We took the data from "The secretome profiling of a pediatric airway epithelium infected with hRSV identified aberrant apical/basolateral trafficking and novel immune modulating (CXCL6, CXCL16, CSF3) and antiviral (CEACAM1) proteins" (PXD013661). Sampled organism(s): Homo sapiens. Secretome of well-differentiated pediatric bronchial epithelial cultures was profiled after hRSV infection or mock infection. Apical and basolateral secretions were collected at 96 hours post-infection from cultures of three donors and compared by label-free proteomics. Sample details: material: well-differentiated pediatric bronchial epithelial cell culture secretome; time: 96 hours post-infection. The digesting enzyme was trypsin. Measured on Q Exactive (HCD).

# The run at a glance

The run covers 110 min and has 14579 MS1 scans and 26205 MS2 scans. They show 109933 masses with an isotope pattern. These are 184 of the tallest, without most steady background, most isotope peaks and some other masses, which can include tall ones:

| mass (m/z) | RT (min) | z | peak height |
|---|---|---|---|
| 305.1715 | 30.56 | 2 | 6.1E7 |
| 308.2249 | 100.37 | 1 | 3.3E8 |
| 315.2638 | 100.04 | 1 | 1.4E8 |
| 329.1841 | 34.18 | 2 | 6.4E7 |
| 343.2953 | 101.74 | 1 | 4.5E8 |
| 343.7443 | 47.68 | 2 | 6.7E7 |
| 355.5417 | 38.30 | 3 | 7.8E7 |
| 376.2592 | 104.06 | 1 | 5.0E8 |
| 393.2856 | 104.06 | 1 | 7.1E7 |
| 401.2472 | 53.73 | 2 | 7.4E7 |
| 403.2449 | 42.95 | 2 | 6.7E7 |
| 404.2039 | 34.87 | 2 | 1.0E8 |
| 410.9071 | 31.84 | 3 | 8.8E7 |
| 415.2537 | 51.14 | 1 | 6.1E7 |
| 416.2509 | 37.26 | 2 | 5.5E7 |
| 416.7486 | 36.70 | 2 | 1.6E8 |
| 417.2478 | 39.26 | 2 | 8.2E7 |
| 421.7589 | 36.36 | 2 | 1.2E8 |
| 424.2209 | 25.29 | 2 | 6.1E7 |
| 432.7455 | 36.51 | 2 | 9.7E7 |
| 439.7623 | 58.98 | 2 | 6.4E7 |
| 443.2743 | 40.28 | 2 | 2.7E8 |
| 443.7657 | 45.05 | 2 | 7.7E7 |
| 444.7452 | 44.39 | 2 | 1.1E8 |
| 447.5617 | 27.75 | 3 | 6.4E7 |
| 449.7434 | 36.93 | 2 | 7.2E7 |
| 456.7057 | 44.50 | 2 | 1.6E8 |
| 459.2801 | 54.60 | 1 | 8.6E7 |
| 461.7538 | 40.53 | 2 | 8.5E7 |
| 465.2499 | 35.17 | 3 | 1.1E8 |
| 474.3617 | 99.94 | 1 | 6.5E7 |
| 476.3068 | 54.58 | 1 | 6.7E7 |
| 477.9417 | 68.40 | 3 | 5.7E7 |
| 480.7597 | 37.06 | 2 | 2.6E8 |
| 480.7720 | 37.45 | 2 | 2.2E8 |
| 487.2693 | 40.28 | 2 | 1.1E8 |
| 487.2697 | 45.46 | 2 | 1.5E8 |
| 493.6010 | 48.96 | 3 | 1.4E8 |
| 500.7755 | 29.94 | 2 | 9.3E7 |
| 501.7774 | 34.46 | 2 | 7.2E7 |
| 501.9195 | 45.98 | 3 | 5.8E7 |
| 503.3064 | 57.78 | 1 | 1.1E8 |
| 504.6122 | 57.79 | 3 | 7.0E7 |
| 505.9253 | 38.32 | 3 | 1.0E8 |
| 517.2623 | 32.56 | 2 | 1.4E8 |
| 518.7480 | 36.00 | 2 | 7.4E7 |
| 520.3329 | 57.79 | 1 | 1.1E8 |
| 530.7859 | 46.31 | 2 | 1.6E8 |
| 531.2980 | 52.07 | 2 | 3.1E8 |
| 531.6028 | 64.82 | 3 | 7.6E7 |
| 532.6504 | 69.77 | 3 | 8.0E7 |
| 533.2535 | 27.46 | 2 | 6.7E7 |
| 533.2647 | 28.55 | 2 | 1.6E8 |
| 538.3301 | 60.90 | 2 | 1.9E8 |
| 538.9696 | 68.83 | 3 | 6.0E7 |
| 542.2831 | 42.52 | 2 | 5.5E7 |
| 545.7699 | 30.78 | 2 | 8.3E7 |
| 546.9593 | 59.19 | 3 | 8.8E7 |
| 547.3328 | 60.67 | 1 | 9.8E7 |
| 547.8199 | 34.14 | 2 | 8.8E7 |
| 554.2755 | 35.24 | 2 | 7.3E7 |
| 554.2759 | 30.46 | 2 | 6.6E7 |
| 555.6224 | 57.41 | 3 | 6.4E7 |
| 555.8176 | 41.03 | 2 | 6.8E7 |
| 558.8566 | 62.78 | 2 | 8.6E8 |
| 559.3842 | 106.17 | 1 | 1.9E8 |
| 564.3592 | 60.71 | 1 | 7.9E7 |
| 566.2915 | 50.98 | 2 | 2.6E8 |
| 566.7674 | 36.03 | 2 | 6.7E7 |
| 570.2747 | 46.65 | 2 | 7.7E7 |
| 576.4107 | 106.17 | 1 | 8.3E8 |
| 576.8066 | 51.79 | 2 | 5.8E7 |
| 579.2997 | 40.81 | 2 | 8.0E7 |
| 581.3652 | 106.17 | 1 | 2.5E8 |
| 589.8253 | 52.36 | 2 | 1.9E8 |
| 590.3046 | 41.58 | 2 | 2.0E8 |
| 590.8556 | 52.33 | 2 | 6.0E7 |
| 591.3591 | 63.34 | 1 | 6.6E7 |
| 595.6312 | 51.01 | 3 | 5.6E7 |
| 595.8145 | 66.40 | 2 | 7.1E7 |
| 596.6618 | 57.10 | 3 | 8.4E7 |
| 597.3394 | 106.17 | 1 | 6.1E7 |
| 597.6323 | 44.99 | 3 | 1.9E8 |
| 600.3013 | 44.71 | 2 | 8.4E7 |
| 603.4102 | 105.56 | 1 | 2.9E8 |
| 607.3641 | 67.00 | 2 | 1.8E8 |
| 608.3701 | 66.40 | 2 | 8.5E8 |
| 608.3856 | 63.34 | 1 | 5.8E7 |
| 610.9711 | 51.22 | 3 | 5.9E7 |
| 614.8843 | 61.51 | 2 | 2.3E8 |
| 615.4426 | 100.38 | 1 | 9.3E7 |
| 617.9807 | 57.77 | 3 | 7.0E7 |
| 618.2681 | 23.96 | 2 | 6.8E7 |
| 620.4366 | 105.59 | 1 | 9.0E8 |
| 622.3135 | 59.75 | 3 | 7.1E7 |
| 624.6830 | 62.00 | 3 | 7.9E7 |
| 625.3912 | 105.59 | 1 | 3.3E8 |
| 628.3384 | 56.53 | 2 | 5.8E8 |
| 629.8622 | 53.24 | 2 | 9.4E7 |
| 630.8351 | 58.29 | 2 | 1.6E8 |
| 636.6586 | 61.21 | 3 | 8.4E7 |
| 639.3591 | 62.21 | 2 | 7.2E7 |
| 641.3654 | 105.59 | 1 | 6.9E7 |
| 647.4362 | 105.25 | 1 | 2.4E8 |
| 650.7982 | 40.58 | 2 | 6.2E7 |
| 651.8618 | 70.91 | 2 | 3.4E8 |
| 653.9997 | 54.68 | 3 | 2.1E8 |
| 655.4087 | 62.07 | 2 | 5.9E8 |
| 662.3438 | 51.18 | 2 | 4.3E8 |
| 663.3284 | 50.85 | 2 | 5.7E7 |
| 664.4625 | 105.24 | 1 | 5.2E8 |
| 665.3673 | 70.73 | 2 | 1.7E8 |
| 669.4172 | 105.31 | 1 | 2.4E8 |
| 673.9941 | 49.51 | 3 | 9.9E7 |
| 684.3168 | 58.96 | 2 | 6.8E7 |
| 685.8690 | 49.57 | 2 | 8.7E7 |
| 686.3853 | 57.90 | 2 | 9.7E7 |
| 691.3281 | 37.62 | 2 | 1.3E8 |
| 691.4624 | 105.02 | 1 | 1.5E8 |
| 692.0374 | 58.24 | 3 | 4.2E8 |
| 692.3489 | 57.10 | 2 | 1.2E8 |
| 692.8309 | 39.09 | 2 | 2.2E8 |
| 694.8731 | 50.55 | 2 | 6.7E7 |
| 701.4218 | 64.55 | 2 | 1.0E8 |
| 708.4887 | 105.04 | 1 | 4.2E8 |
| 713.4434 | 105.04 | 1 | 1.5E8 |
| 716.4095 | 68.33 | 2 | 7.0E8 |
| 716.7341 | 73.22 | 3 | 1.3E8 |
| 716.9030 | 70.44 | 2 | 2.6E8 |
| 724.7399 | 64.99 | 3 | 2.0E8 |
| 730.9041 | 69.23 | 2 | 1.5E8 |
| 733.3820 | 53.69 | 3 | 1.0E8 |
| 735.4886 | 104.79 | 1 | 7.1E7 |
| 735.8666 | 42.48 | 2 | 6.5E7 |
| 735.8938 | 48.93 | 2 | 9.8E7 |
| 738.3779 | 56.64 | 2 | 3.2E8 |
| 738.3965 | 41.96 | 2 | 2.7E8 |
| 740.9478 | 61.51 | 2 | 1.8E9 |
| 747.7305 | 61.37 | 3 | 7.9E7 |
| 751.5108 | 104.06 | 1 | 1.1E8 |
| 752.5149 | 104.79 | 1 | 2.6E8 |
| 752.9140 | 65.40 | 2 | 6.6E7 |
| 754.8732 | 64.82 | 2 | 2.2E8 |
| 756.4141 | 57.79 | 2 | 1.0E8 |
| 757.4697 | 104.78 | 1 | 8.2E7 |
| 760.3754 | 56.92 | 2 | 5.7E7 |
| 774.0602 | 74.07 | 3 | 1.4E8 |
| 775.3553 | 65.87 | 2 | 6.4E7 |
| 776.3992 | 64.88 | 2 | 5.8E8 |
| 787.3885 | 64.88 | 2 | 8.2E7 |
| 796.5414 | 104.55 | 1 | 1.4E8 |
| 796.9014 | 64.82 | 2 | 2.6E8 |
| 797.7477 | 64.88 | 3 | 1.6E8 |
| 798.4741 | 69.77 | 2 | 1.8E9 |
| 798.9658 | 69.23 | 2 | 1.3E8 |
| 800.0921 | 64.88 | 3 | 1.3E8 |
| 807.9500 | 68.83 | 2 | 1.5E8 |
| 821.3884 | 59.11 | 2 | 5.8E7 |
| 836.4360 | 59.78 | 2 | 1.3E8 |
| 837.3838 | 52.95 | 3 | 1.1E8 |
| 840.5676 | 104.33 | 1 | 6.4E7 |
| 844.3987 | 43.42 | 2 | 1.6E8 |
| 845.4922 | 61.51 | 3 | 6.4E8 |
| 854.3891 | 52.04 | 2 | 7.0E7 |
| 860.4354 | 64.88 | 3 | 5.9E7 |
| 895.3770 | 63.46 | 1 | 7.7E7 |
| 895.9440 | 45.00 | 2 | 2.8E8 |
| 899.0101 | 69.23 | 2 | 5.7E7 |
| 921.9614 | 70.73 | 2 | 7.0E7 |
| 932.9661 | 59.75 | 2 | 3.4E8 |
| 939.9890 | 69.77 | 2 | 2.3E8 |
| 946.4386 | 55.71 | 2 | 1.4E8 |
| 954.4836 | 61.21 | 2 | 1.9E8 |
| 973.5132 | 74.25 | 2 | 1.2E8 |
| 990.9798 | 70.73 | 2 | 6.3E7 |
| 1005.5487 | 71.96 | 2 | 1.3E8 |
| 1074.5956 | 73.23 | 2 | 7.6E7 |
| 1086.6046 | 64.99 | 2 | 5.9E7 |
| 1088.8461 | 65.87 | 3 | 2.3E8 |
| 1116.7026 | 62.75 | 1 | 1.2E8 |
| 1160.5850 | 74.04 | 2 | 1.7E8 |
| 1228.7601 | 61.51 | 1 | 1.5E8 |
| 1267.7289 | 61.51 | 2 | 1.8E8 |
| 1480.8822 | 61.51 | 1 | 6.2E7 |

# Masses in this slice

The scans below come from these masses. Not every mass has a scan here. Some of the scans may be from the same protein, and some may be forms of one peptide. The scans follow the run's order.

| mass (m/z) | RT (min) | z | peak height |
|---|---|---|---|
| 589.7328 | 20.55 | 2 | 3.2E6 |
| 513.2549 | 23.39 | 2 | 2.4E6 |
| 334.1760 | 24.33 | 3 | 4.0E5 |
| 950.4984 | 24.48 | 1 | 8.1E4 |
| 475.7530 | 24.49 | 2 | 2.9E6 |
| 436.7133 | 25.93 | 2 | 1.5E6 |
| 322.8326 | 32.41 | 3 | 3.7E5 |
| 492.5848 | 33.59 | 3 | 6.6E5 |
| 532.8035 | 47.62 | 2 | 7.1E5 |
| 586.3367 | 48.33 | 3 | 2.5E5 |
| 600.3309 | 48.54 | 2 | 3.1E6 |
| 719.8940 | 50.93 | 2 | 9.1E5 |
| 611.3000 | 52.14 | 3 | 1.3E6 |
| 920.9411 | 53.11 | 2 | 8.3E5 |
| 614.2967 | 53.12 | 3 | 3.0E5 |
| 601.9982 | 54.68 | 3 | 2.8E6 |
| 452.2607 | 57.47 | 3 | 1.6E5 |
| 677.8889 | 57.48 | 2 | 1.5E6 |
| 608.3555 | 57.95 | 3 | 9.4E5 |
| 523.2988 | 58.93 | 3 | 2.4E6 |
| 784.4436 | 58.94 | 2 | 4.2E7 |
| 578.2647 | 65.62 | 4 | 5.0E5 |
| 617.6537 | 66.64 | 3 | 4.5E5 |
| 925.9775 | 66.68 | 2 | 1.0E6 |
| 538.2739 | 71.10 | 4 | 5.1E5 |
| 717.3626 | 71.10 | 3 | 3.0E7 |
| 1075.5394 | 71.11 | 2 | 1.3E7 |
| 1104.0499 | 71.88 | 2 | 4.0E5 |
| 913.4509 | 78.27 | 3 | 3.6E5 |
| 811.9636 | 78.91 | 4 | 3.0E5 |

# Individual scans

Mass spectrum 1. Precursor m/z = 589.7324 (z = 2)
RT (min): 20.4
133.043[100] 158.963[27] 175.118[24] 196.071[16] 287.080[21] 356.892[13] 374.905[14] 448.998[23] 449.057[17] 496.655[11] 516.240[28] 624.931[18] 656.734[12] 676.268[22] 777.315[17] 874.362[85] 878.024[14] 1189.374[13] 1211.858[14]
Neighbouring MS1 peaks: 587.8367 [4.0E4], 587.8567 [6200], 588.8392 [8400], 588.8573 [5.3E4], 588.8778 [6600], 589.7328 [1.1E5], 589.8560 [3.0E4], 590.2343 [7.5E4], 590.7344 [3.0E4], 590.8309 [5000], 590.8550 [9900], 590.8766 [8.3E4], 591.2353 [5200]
Putative IDs:
1. GSC[Carbamidomethyl]PTC[Carbamidomethyl]PEDR, probability 99%
Assignments: 133.04 [immonium C(cam)], 175.12 [y1], 287.08 [b3-18], 516.24 [y4], 676.27 [y5], 777.32 [y6], 874.36 [y7]

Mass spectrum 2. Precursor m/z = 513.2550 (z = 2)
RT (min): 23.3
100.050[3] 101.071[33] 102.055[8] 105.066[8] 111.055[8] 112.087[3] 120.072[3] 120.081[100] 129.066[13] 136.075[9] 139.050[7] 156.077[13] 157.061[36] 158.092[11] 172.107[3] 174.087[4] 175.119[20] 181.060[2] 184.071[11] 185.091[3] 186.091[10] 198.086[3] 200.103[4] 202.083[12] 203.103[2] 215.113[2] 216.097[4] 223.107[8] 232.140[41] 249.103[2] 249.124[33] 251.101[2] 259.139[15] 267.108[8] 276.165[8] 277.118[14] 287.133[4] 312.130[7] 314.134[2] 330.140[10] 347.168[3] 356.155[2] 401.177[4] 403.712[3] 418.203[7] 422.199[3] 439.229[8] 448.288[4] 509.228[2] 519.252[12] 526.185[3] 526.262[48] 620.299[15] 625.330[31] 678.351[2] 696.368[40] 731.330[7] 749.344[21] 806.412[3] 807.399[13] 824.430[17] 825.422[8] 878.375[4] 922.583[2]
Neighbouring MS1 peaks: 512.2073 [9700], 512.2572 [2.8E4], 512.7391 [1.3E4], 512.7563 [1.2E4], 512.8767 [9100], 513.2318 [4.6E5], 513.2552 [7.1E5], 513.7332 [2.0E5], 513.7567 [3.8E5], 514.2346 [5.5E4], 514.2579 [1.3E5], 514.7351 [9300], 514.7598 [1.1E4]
Putative IDs:
1. [Carbamidomethyl]-GSQAVSYTR, probability 70%
Assignments: 101.07 [immonium Q], 112.09 [immonium R-17], 136.08 [immonium Y], 158.09 [y1-17], 174.09 [a2], 175.12 [y1], 184.07 [b2-18], 202.08 [b2], 259.14 [y2-17], 276.17 [y2], 287.13 [SQA internal], 312.13 [b3-18], 330.14 [b3], 401.18 [b4], 403.71 [y7-18^2], 422.20 [y3-17], 439.23 [y3], 526.26 [y4], 625.33 [y5], 678.35 [y6-18], 696.37 [y6], 806.41 [y7-18], 807.40 [y7-17], 824.43 [y7]

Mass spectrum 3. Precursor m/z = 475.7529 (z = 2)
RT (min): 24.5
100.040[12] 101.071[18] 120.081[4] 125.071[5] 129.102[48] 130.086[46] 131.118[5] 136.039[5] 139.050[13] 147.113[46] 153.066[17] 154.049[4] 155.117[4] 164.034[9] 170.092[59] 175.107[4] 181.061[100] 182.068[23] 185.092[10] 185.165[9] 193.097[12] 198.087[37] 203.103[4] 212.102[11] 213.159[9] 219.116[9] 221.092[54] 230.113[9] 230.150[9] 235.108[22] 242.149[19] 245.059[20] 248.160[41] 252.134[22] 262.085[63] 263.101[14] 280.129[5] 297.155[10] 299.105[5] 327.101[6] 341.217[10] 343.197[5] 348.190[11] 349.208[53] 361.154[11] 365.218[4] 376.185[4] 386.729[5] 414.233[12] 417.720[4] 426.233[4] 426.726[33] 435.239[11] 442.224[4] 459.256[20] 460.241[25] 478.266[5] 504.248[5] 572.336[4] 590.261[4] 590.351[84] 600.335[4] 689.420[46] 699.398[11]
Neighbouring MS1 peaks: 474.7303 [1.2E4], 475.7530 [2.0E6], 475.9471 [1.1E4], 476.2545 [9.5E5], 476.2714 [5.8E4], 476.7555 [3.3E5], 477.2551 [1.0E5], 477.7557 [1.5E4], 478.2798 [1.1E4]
Putative IDs:
1. NM[Oxidation]VLQTTK, probability 99%
Assignments: 101.07 [immonium Q], 129.10 [y1-18], 130.09 [y1-17], 147.11 [y1], 198.09 [b2-64], 230.15 [y2-18], 245.06 [b2-17], 248.16 [y2], 262.09 [b2], 297.16 [b3-64], 341.22 [VLQ internal], 343.20 [LQT internal], 349.21 [y3], 361.15 [b3], 459.26 [y4-18], 460.24 [y4-17], 572.34 [y5-18], 590.35 [y5], 689.42 [y6]

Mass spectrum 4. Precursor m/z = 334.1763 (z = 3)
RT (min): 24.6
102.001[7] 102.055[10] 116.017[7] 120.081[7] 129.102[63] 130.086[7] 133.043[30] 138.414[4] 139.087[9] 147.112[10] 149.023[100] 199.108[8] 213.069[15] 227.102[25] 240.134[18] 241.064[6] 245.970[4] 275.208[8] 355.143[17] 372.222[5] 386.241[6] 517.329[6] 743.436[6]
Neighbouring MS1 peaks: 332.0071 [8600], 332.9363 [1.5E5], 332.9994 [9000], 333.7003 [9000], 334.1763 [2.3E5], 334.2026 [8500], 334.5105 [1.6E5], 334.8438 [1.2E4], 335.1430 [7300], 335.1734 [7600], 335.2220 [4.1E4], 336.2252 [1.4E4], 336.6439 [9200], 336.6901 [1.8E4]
Putative IDs:
1. C[Carbamidomethyl]PPELEKK, probability 99%
Assignments: 102.06 [immonium E], 129.10 [y1-18], 130.09 [y1-17], 133.04 [a1], 147.11 [y1], 275.21 [y2], 355.14 [b3], 372.22 [y6^2], 386.24 [y3-18], 517.33 [y4], 743.44 [y6]

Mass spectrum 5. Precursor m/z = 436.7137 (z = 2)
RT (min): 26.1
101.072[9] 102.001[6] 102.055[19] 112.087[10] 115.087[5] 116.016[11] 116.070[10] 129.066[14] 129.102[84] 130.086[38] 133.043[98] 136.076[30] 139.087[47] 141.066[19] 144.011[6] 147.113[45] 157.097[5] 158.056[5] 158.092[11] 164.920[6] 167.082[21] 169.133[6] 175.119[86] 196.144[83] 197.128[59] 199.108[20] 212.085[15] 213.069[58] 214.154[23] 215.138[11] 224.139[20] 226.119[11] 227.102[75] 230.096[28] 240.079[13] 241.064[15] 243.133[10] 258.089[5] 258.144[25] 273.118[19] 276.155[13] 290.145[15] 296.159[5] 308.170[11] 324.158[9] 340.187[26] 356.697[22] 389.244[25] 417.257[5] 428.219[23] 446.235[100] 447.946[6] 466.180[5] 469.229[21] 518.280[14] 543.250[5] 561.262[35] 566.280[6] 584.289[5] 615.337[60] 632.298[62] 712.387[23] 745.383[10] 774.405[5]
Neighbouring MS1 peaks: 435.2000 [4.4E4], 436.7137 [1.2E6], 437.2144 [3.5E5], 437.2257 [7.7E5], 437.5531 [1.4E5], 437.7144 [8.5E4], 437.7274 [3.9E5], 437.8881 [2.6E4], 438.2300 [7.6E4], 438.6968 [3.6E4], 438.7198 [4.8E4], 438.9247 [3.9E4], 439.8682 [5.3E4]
Compared with scan 4, this peptide measures about 128.09 Da lighter. The peaks in common include that scan's y1. Moved by the same mass, divided by the ion's charge: scan 4's y4 to 389.24 (y3 here), y6 to 615.34 (y5 here), y6^2 to 308.17 (y5^2 here).
Putative IDs:
1. C[Carbamidomethyl]PPELEK, probability 99%
Assignments: 102.06 [immonium E], 129.10 [y1-18], 130.09 [y1-17], 133.04 [a1], 147.11 [y1], 230.10 [a2], 240.08 [b2-18], 258.09 [b2], 258.14 [y2-18], 276.16 [y2], 308.17 [y5^2], 340.19 [PEL internal], 356.70 [y6^2], 389.24 [y3], 466.18 [b4-18], 469.23 [PELE internal], 518.28 [y4], 566.28 [PPELE internal], 615.34 [y5], 712.39 [y6]

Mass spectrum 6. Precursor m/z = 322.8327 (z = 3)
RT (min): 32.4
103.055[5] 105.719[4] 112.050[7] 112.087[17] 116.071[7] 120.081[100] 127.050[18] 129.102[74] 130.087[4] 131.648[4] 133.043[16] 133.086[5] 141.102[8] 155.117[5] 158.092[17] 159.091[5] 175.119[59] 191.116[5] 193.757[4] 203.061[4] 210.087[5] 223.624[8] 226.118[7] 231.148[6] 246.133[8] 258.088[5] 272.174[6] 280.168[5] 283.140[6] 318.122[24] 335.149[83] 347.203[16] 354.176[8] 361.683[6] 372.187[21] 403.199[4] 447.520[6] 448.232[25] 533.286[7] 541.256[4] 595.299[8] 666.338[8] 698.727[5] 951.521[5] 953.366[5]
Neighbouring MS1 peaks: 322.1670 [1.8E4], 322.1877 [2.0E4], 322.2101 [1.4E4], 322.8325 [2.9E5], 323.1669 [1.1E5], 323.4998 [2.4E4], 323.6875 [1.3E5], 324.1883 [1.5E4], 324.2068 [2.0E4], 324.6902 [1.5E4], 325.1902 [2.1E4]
Putative IDs:
1. GDKAFLC[Carbamidomethyl]R, probability 99%
Assignments: 112.09 [immonium R-17], 120.08 [immonium F], 133.04 [immonium C(cam)], 158.09 [y1-17], 175.12 [y1], 283.14 [b3-18], 318.12 [y2-17], 335.15 [y2], 354.18 [b4-18], 372.19 [b4], 448.23 [y3], 595.30 [y4], 666.34 [y5]

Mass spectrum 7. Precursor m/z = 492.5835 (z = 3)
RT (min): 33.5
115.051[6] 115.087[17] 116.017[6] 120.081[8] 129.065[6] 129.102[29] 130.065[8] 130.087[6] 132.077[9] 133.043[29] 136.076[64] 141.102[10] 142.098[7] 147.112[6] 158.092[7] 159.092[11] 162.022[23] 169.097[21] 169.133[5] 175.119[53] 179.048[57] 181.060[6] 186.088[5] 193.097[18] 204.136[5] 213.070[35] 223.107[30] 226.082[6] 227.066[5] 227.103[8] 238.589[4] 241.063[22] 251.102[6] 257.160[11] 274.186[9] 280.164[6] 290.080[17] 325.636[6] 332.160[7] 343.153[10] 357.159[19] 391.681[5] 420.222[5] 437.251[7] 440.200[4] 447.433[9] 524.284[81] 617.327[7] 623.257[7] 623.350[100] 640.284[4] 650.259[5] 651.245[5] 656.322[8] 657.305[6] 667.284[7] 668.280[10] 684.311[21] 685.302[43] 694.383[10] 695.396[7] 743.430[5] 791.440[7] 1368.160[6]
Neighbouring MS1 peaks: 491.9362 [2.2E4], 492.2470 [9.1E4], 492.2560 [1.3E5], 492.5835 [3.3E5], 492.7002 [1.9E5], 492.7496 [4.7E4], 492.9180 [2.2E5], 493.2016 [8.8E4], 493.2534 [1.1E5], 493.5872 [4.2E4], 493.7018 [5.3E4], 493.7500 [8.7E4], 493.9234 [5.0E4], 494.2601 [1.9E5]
Putative IDs:
1. NQN[Deamidated]RGNPAVSYVR, probability 35%
2. NQNRGN[Deamidated]PAVSYVR, probability 35%
3. N[Deamidated]QNRGNPAVSYVR, probability 20%
Too few site-determining ions to place the modification firmly.
Assignments, assuming the first: 136.08 [immonium Y], 141.10 [PA-28 internal], 158.09 [y1-17], 169.10 [PA internal], 175.12 [y1], 223.11 [SY-28 internal], 226.08 [b2-17], 251.10 [SY internal], 257.16 [y2-17], 274.19 [y2], 343.15 [b6^2], 391.68 [b7^2], 420.22 [y3-17], 437.25 [y3], 524.28 [y4], 617.33 [y11^2], 623.35 [y5], 657.31 [a6], 667.28 [b6-18], 668.28 [b6-17], 685.30 [b6], 694.38 [y6], 791.44 [y7]

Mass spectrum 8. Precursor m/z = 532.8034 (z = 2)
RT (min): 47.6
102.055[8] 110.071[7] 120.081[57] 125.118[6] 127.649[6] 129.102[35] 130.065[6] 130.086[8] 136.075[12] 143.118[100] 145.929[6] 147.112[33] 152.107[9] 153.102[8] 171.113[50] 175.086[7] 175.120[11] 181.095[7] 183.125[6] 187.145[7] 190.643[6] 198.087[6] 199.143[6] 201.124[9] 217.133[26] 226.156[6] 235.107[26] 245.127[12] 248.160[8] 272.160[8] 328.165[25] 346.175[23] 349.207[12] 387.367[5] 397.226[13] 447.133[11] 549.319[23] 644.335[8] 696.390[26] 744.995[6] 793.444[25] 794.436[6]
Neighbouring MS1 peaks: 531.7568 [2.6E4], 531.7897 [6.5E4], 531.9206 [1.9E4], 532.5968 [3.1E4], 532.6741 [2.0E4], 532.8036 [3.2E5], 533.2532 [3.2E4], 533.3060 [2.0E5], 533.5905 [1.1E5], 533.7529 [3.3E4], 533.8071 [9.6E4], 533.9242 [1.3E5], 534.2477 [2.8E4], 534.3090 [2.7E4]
Putative IDs:
1. GLTPFTVTTK, probability 99%
Assignments: 120.08 [immonium F], 129.10 [y1-18], 130.09 [y1-17], 143.12 [a2], 147.11 [y1], 153.10 [b2-18], 171.11 [b2], 201.12 [TV internal], 217.13 [PF-28 internal], 245.13 [PF internal], 248.16 [y2], 272.16 [b3], 328.17 [TPF-18 internal], 346.18 [TPF internal], 349.21 [y3], 397.23 [y7^2], 549.32 [y5], 696.39 [y6], 793.44 [y7]

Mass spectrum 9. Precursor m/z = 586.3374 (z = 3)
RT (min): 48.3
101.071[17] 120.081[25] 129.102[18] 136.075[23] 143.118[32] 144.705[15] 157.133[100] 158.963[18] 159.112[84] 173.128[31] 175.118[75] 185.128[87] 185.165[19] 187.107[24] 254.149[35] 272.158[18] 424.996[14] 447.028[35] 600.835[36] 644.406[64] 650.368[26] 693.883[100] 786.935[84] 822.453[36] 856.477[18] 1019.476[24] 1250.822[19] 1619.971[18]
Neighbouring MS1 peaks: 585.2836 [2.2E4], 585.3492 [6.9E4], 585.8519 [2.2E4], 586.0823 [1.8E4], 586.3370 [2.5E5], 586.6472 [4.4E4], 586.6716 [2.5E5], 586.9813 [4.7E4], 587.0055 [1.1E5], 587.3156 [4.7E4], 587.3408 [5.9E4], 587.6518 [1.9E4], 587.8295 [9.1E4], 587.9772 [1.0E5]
Putative IDs:
1. LASVSVSRTPDGSLLVR, probability 99%
Assignments: 157.13 [a2], 159.11 [SV-28 internal], 175.12 [y1], 185.13 [b2], 187.11 [SV internal], 254.15 [b3-18], 272.16 [b3], 600.84 [y11^2], 644.41 [y6], 650.37 [y12^2], 693.88 [y13^2], 786.94 [y15^2], 822.45 [y16^2], 856.48 [y8]

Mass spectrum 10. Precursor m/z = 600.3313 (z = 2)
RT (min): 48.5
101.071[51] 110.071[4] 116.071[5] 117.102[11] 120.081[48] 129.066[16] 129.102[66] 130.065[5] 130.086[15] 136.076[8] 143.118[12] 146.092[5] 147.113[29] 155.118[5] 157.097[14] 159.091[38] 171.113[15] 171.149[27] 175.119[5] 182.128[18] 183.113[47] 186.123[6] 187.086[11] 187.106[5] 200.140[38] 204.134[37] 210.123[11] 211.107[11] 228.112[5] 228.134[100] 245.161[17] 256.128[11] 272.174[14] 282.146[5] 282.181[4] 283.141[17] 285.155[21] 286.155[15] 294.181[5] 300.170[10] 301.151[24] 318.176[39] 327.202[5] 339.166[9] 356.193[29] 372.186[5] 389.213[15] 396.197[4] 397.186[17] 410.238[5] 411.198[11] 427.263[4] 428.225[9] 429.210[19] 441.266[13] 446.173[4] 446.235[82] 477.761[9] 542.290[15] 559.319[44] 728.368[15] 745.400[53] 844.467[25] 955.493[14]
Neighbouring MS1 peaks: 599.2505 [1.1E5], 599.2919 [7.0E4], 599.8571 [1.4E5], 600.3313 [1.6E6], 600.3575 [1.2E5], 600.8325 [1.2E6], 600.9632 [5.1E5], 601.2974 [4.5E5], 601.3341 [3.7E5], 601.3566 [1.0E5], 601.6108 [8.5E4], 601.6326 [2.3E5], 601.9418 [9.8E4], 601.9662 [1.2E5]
Putative IDs:
1. AGVQVWLGANGK, probability 99%
Assignments: 101.07 [a2], 129.07 [b2], 129.10 [y1-18], 130.09 [y1-17], 143.12 [LG-28 internal], 147.11 [y1], 157.10 [GV internal], 159.09 [immonium W], 171.11 [LG internal], 186.12 [y2-18], 187.11 [y2-17], 200.14 [a3], 204.13 [y2], 210.12 [b3-18], 228.13 [b3], 272.17 [WL-28 internal], 285.16 [GVQ internal], 286.16 [VW internal], 300.17 [WL internal], 301.15 [y3-17], 318.18 [y3], 327.20 [VQV internal], 339.17 [b4-17], 356.19 [b4], 372.19 [y4-17], 389.21 [y4], 428.23 [WLGA internal], 429.21 [y5-17], 446.24 [y5], 542.29 [y6-17], 559.32 [y6], 728.37 [y7-17], 745.40 [y7], 844.47 [y8], 955.49 [y9-17]

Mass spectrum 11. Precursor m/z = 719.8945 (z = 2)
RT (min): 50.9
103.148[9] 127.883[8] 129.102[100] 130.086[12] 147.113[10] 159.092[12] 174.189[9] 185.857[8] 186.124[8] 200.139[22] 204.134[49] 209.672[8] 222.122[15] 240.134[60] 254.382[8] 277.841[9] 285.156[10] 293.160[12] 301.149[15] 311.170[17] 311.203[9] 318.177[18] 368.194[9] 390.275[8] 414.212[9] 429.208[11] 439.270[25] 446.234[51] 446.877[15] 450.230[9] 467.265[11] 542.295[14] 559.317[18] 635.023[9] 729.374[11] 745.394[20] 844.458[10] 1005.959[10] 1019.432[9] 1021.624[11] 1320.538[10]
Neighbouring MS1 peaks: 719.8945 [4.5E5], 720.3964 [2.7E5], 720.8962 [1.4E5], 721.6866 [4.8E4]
Compared with scan 10, this peptide measures about 239.13 Da heavier. Shared peaks include scan 10's y1, y2, y3, y5, y6, y7 and y8. Moved by the same mass: scan 10's b2 to 368.19 (b4 here), b3 to 467.27 (b5 here).
Putative IDs:
1. [Gln->pyro-Glu]-QKAGVQVWLGANGK, probability 99%
Assignments: 129.10 [y1-18], 130.09 [y1-17], 147.11 [y1], 159.09 [immonium W], 186.12 [y2-18], 200.14 [KA internal], 204.13 [y2], 222.12 [b2-18], 240.13 [b2], 285.16 [GVQ internal], 293.16 [b3-18], 301.15 [y3-17], 311.17 [b3], 318.18 [y3], 368.19 [b4], 414.21 [QVW internal], 429.21 [y5-17], 446.23 [y5], 450.23 [b5-17], 467.27 [b5], 542.30 [y6-17], 559.32 [y6], 745.39 [y7], 844.46 [y8]

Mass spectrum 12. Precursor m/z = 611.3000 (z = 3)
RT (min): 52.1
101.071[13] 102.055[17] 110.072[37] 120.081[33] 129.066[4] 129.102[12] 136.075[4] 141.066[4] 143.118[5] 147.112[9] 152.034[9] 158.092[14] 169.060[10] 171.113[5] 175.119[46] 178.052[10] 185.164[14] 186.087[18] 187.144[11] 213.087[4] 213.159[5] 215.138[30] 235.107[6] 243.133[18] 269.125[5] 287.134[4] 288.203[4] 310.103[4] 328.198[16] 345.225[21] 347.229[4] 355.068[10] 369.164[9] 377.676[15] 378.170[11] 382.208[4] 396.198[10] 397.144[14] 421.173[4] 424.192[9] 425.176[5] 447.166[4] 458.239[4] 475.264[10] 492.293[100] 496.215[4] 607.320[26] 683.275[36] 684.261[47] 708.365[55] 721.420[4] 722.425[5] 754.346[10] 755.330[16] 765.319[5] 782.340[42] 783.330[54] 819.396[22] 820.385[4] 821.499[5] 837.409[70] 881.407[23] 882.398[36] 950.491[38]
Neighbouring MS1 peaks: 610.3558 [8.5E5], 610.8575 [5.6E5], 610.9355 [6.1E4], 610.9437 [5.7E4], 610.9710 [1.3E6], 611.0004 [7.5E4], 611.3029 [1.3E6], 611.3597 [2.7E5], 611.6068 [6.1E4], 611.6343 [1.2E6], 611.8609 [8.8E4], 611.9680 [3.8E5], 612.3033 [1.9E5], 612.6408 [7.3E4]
Putative IDs:
1. ASQHGSDVVIETDFGLR isolated at M+1, probability 25%
2. ASQ[Deamidated]HGSDVVIETDFGLR, probability 15%
Deamidation and a 13C precursor both add about 1 Da.
Assignments, assuming the first: 101.07 [immonium Q], 102.06 [immonium E], 110.07 [immonium H], 120.08 [immonium F], 141.07 [b2-18], 143.12 [GL-28 internal], 158.09 [y1-17], 171.11 [GL internal], 175.12 [y1], 185.16 [VI-28 internal], 213.16 [VI internal], 215.14 [IE-28 internal], 243.13 [IE internal], 269.13 [b3-18], 287.13 [b3], 288.20 [y2], 328.20 [y3-17], 345.23 [y3], 396.20 [a4], 397.14 [HGSD internal], 421.17 [TDFG internal], 424.19 [b4], 475.26 [y4-17], 492.29 [y4], 607.32 [y5], 683.28 [b7], 708.37 [y6], 754.35 [a8], 765.32 [b8-17], 782.34 [b8], 819.40 [y7-18], 820.39 [y7-17], 837.41 [y7], 881.41 [b9], 950.49 [y8]

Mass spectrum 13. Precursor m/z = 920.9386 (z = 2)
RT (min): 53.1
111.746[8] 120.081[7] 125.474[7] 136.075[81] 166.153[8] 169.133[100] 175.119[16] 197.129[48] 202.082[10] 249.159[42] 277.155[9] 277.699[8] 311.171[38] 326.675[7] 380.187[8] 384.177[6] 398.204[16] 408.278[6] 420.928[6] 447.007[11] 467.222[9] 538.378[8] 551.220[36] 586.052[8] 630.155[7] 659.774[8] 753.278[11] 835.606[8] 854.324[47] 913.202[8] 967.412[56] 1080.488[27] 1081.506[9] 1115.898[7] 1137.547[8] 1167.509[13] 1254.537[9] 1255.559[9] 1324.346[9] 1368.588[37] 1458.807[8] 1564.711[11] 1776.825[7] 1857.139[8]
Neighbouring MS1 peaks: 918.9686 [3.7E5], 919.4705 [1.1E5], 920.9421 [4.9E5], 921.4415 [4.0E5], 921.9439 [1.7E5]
Putative IDs:
1. YLPVNSSLLTSDC[Carbamidomethyl]SER, probability 99%
Assignments: 136.08 [immonium Y], 169.13 [PV-28 internal], 175.12 [y1], 197.13 [PV internal], 202.08 [NS internal], 249.16 [a2], 277.16 [b2], 311.17 [PVN internal], 398.20 [PVNS internal], 551.22 [y4], 753.28 [y6], 854.32 [y7], 967.41 [y8], 1080.49 [y9], 1167.51 [y10], 1254.54 [y11], 1368.59 [y12], 1564.71 [y14]

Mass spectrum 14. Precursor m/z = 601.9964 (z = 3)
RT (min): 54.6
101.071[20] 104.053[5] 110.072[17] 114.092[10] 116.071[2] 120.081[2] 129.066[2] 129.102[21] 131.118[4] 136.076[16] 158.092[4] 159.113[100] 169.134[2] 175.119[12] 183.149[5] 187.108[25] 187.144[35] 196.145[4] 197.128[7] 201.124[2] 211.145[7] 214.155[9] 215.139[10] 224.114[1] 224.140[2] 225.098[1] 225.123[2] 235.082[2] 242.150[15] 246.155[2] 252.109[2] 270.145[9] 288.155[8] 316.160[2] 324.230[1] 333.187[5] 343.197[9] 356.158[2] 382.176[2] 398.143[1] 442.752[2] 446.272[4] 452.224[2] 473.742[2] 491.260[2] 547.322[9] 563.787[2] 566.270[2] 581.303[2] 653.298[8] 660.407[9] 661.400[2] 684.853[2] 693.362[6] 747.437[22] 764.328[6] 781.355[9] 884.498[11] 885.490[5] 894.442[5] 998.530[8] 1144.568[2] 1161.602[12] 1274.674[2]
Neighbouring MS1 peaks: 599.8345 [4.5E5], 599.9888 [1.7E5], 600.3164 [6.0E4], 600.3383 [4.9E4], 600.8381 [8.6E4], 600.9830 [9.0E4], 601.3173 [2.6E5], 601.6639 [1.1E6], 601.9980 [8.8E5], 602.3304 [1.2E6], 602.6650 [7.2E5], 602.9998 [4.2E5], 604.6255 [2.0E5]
Putative IDs:
1. SVTLQIYNHSLTLSAR isolated at M+1, probability 98%
Assignments: 101.07 [immonium Q], 110.07 [immonium H], 136.08 [immonium Y], 158.09 [y1-17], 159.11 [a2], 175.12 [y1], 187.11 [b2], 187.14 [TL-28 internal], 197.13 [TL-18 internal], 201.12 [VT internal], 214.16 [LQ-28 internal], 215.14 [TL internal], 224.11 [NH-28 internal], 225.10 [HS internal], 242.15 [LQ internal], 246.16 [y2], 252.11 [NH internal], 270.15 [b3-18], 288.16 [b3], 316.16 [y3-17], 333.19 [y3], 343.20 [TLQ internal], 442.75 [y8^2], 446.27 [y4], 452.22 [NHSL internal], 491.26 [y9-17^2], 547.32 [y5], 563.79 [b10-17^2], 581.30 [y10^2], 660.41 [y6], 693.36 [y12-17^2], 747.44 [y7], 884.50 [y8], 998.53 [y9], 1144.57 [y10-17], 1161.60 [y10], 1274.67 [y11]

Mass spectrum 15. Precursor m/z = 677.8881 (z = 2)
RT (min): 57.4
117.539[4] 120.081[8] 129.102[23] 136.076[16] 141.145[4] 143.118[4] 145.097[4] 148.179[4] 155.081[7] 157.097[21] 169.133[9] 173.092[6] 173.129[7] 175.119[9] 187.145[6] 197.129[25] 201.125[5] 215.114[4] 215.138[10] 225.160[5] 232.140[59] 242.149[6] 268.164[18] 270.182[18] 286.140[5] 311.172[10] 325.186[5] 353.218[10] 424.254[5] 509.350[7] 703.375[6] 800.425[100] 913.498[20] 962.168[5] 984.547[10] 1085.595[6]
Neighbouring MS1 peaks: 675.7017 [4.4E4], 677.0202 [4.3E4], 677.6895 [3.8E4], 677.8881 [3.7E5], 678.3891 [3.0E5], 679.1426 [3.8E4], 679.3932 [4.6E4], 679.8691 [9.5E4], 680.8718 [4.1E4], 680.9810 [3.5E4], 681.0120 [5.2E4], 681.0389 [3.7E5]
Putative IDs:
1. GVLTALPVSVADGR, probability 99%
Assignments: 129.10 [a2], 145.10 [TA-28 internal], 155.08 [TA-18 internal], 157.10 [b2], 169.13 [PV-28 internal], 173.09 [TA internal], 175.12 [y1], 187.15 [LT-28 internal], 197.13 [PV internal], 215.11 [y2-17], 215.14 [LT internal], 232.14 [y2], 270.18 [b3], 286.14 [VAD internal], 353.22 [b4-18], 424.25 [b5-18], 703.38 [y7], 800.43 [y8], 984.55 [y10], 1085.60 [y11]

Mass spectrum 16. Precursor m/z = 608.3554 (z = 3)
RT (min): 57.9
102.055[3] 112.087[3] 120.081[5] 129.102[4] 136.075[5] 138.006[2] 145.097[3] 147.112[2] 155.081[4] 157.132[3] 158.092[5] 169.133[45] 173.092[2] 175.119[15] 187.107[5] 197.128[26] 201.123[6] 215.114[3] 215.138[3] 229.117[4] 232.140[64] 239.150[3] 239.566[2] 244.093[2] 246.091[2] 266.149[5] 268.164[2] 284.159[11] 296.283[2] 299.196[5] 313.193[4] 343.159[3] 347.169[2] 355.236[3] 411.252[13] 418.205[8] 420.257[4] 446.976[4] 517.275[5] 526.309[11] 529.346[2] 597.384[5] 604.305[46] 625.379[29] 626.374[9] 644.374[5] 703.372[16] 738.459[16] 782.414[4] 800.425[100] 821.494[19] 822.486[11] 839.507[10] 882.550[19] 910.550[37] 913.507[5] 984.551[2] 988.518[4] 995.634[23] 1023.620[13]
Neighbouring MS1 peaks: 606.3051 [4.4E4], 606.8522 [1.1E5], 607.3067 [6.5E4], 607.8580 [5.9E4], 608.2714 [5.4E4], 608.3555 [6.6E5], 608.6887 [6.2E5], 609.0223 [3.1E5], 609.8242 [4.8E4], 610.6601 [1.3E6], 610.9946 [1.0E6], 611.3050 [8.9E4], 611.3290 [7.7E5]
Relative to scan 15, this peptide measures about 468.28 Da heavier. Recurring here: scan 15's y1, y2, y7, y8 and y10. Shifted by that mass: that scan's b2 to 625.38 (b6 here), b3 to 738.46 (b7 here).
Putative IDs:
1. VRVNGVLTALPVSVADGR, probability 99%
Assignments: 112.09 [immonium R-17], 120.08 [b2-17^2], 145.10 [TA-28 internal], 155.08 [TA-18 internal], 158.09 [y1-17], 169.13 [PV-28 internal], 173.09 [TA internal], 175.12 [y1], 187.11 [VS internal], 197.13 [PV internal], 215.11 [y2-17], 215.14 [LT internal], 232.14 [y2], 239.15 [b2-17], 244.09 [ADG internal], 266.15 [PVS-18 internal], 284.16 [PVS internal], 313.19 [b6^2], 343.16 [VADG internal], 347.17 [y3], 411.25 [b8-18^2], 418.21 [y4], 420.26 [b8^2], 517.28 [y5], 526.31 [b5], 597.38 [a6], 604.31 [y6], 625.38 [b6], 703.37 [y7], 738.46 [b7], 782.41 [y8-18], 800.43 [y8], 821.49 [b8-18], 822.49 [b8-17], 839.51 [b8], 882.55 [a9], 910.55 [b9], 913.51 [y9], 984.55 [y10], 995.63 [a10], 1023.62 [b10]

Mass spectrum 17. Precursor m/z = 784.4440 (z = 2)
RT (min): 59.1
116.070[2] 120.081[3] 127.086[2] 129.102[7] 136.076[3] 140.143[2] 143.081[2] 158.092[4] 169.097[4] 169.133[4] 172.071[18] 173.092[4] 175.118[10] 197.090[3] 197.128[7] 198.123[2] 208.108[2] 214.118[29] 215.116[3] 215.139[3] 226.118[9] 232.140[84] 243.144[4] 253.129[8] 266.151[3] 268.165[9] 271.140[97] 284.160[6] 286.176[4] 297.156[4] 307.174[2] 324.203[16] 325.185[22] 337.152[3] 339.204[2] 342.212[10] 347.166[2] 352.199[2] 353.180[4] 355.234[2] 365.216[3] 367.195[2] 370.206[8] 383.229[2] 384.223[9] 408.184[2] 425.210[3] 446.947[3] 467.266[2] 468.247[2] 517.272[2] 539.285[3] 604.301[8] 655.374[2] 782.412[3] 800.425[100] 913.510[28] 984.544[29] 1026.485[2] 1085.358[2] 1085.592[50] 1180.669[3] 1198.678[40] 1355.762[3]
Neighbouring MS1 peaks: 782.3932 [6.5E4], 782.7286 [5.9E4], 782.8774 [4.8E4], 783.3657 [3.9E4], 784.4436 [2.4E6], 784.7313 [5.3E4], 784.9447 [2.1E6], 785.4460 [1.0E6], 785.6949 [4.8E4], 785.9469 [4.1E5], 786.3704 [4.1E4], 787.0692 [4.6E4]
Relative to scan 15, this peptide measures about 213.11 Da heavier. Shared peaks include scan 15's y1, y2, y8, y10 and y11. Moved by the same mass: scan 15's b2 to 370.21 (b4 here).
Putative IDs:
1. VNGVLTALPVSVADGR, probability 99%
Assignments: 158.09 [y1-17], 169.13 [PV-28 internal], 172.07 [NG internal], 173.09 [TA internal], 175.12 [y1], 197.09 [b2-17], 197.13 [PV internal], 214.12 [b2], 215.12 [y2-17], 215.14 [LT internal], 232.14 [y2], 243.14 [a3], 253.13 [b3-18], 266.15 [PVS-18 internal], 268.17 [LTA-18 internal], 271.14 [b3], 284.16 [PVS internal], 286.18 [LTA internal], 342.21 [a4], 347.17 [y3], 352.20 [b4-18], 353.18 [b4-17], 370.21 [b4], 383.23 [TALP internal], 384.22 [NGVL internal], 517.27 [y5], 604.30 [y6], 655.37 [b7], 782.41 [y8-18], 800.43 [y8], 913.51 [y9], 984.54 [y10], 1085.59 [y11], 1180.67 [y12-18], 1198.68 [y12]

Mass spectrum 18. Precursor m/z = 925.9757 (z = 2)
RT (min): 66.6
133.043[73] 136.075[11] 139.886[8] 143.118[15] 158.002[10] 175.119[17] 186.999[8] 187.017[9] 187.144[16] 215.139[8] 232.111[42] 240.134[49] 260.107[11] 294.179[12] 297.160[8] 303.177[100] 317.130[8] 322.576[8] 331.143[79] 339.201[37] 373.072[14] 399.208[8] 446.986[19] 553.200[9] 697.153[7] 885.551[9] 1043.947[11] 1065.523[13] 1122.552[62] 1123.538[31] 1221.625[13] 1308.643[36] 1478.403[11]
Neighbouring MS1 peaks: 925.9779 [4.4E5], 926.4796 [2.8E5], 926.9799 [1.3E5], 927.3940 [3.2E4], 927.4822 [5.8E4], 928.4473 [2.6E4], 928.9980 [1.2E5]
Putative IDs:
1. GLC[Carbamidomethyl]VLSVGANLTTFDGAR, probability 90%
Assignments: 133.04 [immonium C(cam)], 143.12 [a2], 175.12 [y1], 187.14 [LT-28 internal], 215.14 [LT internal], 232.11 [C[Carbamidomethyl]V-28 internal], 260.11 [C[Carbamidomethyl]V internal], 303.18 [y3], 331.14 [b3], 1065.52 [y10], 1122.55 [y11], 1221.63 [y12], 1308.64 [y13]

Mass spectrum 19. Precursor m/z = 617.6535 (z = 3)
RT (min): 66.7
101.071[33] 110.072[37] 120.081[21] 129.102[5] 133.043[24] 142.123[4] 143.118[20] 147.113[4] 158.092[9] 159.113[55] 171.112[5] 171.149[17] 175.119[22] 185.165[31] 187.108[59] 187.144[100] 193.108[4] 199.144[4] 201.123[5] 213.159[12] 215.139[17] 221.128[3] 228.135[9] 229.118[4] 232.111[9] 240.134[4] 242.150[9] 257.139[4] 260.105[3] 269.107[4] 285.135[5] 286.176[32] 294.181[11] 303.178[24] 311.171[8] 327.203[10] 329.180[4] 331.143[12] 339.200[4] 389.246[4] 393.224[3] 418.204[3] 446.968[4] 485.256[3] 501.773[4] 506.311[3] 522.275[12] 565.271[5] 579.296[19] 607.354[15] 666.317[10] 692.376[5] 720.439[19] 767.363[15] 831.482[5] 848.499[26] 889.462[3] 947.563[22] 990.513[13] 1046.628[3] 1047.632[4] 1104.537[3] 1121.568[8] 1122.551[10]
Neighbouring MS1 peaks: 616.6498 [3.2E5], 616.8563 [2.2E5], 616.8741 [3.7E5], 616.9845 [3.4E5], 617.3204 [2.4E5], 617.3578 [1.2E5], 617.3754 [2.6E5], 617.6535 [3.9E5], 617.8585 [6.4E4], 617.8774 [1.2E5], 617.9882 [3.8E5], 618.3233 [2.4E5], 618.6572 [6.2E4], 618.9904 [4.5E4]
Same neutral mass as scan 18, in a different charge state and at about the same time. The peaks in common include scan 18's b3, y1, y3 and y11.
Putative IDs:
1. GLC[Carbamidomethyl]VLSVGANLTTFDGAR, probability 99%
Assignments: 120.08 [immonium F], 133.04 [immonium C(cam)], 143.12 [a2], 158.09 [y1-17], 171.11 [b2], 175.12 [y1], 303.18 [y3], 331.14 [b3], 418.20 [y4], 565.27 [y5], 666.32 [y6], 767.36 [y7], 1104.54 [y11-18], 1122.55 [y11]

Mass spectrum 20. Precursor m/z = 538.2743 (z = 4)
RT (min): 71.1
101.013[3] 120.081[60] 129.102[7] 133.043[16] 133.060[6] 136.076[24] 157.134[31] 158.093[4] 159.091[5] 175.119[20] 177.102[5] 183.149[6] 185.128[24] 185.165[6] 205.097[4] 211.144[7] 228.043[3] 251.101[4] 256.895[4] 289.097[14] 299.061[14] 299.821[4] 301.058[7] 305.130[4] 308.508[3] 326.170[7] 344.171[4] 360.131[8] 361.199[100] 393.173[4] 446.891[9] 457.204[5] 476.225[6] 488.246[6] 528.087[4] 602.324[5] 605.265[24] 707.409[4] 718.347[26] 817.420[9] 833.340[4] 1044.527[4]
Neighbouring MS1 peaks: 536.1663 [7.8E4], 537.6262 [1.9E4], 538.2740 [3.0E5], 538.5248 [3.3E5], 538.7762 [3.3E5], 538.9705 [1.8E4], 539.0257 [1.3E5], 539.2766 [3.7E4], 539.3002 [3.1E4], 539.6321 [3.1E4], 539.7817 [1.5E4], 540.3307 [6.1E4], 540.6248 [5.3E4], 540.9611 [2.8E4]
Putative IDs:
1. ALASYVAAC[Carbamidomethyl]QAAGVVIEDWR, probability 90%
Assignments: 133.04 [immonium C(cam)], 136.08 [immonium Y], 157.13 [a2], 158.09 [y1-17], 159.09 [immonium W], 175.12 [y1], 185.13 [b2], 251.10 [SY internal], 289.10 [C[Carbamidomethyl]Q internal], 344.17 [y2-17], 360.13 [AC[Carbamidomethyl]Q internal], 361.20 [y2], 476.23 [y3], 488.25 [b5-18], 605.27 [y4], 718.35 [y5], 817.42 [y6]

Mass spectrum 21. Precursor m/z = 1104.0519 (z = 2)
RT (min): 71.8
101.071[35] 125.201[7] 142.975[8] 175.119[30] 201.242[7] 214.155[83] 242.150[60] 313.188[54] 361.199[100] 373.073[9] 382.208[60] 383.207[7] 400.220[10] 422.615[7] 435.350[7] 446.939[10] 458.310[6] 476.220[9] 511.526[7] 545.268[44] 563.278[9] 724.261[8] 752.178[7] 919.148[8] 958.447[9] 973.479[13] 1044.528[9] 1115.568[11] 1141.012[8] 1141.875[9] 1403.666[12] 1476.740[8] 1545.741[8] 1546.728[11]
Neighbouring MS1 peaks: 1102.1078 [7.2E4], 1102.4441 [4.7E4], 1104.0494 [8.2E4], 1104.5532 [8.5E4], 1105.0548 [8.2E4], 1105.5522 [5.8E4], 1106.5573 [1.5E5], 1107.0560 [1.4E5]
Compared with scan 20, the neutral mass is about 57.02 Da heavier. The peaks in common include that scan's y1, y2 and y3. Moved by the same mass: that scan's b2 to 242.15.
Putative IDs:
1. [Carbamidomethyl]-ALASYVAAC[Carbamidomethyl]QAAGVVIEDWR, probability 75%
Assignments: 101.07 [a1], 175.12 [y1], 214.16 [a2], 242.15 [b2], 313.19 [b3], 361.20 [y2], 382.21 [b4-18], 400.22 [b4], 476.22 [y3], 545.27 [b5-18], 563.28 [b5], 1044.53 [y9], 1115.57 [y10], 1403.67 [y12], 1545.74 [y14]

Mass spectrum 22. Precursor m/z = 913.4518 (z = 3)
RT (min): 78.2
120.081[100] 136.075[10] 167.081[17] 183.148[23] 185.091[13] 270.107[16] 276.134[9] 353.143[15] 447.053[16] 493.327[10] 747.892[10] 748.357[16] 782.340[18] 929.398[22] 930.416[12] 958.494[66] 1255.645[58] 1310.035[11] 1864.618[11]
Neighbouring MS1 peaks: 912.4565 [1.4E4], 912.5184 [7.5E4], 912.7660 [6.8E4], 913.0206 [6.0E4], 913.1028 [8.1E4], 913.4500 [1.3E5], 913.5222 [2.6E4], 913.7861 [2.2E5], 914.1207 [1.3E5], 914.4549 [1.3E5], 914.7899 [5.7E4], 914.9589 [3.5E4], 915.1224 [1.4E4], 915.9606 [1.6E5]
Putative IDs:
1. NPNNDQVFPN[Deamidated]GTLAPSIPIWGGSWR, probability 55%
2. NPNNDQVFPNGTLAPSIPIWGGSWR isolated at M+1, probability 5%
Deamidation and a 13C precursor both add about 1 Da.
Assignments, assuming the first: 120.08 [immonium F], 167.08 [PS-18 internal], 185.09 [PS internal], 270.11 [PN[Deamidated]G internal], 748.36 [y6], 782.34 [b7], 929.40 [b8], 958.49 [y8], 1255.65 [y11]

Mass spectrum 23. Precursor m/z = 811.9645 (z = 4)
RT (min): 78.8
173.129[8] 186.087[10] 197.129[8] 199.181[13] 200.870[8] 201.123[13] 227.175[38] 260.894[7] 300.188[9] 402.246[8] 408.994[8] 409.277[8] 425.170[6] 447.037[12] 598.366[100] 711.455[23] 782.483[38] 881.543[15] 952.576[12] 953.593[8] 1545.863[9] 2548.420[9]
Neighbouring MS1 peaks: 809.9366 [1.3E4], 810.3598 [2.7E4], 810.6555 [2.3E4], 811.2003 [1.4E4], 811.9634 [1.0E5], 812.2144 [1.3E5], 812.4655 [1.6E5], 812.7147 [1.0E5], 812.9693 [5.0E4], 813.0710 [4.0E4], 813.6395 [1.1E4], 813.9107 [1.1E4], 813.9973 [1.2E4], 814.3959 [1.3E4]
Putative IDs:
1. LLVTVAGQVVSLAQGQQVTVDGEAVALPVAVGR, probability 60%
Assignments: 173.13 [VT-28 internal], 186.09 [GQ internal], 197.13 [PV internal], 199.18 [a2], 201.12 [VT internal], 227.18 [b2], 402.25 [y4], 409.28 [b4-18], 598.37 [y6], 711.46 [y7], 782.48 [b8], 881.54 [b9]

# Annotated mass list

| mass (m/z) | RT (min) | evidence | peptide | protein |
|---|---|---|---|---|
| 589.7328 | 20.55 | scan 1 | GSC[Carbamidomethyl]PTC[Carbamidomethyl]PEDR | FCGBP |
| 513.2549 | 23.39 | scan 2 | [Carbamidomethyl]-GSQAVSYTR (uncertain) | FCGBP, if the peptide is right |
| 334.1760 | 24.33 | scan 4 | C[Carbamidomethyl]PPELEKK | FCGBP |
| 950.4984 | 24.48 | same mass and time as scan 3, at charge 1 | NM[Oxidation]VLQTTK | FCGBP |
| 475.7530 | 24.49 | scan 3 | NM[Oxidation]VLQTTK | FCGBP |
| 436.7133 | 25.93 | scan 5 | C[Carbamidomethyl]PPELEK | FCGBP |
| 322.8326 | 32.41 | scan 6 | GDKAFLC[Carbamidomethyl]R | FCGBP |
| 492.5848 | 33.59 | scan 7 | NQN[Deamidated]RGNPAVSYVR (site uncertain) | FCGBP |
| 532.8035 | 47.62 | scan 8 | GLTPFTVTTK | FCGBP |
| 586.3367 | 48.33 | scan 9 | LASVSVSRTPDGSLLVR | FCGBP |
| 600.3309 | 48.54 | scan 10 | AGVQVWLGANGK | FCGBP |
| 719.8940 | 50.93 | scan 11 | [Gln->pyro-Glu]-QKAGVQVWLGANGK | FCGBP |
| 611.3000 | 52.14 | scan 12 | ASQHGSDVVIETDFGLR isolated at M+1 (only a guess) | FCGBP, if the peptide is right |
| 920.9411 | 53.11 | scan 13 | YLPVNSSLLTSDC[Carbamidomethyl]SER | FCGBP |
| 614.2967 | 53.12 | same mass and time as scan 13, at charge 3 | YLPVNSSLLTSDC[Carbamidomethyl]SER | FCGBP |
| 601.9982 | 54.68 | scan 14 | SVTLQIYNHSLTLSAR isolated at M+1 | FCGBP |
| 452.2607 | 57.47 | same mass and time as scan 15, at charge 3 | GVLTALPVSVADGR | FCGBP |
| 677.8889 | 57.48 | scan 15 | GVLTALPVSVADGR | FCGBP |
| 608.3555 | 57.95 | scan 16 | VRVNGVLTALPVSVADGR | FCGBP |
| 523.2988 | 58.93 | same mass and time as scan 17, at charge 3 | VNGVLTALPVSVADGR | FCGBP |
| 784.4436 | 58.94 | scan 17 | VNGVLTALPVSVADGR | FCGBP |
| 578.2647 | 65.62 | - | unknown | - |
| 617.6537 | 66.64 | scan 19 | GLC[Carbamidomethyl]VLSVGANLTTFDGAR | FCGBP |
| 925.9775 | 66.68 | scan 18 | GLC[Carbamidomethyl]VLSVGANLTTFDGAR | FCGBP |
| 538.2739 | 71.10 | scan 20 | ALASYVAAC[Carbamidomethyl]QAAGVVIEDWR | FCGBP |
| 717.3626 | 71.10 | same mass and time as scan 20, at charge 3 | ALASYVAAC[Carbamidomethyl]QAAGVVIEDWR | FCGBP |
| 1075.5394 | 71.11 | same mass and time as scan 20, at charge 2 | ALASYVAAC[Carbamidomethyl]QAAGVVIEDWR | FCGBP |
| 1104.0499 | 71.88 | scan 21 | [Carbamidomethyl]-ALASYVAAC[Carbamidomethyl]QAAGVVIEDWR (uncertain) | FCGBP, if the peptide is right |
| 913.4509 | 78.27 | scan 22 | NPNNDQVFPN[Deamidated]GTLAPSIPIWGGSWR (uncertain) | FCGBP, if the peptide is right |
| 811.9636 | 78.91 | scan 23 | LLVTVAGQVVSLAQGQQVTVDGEAVALPVAVGR (uncertain) | FCGBP, if the peptide is right |

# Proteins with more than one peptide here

- Scans 1, 3, 4, 5, 6, 7, 8, 9, 10, 11, 13, 14, 15, 16, 17, 18, 19 and 20: 17 peptides of IgGFc-binding protein (FCGBP, Q9Y6R7). These scans cover residues 1447-1454, 1711-1733, 1754-1771, 1859-1868, 1922-1941, 2131-2146, 4951-4958, 5085-5092, 5182-5197, 5233-5250 and 5325-5355 of its 5405 residues. Scans 2, 12, 21, 22 and 23 may belong here too.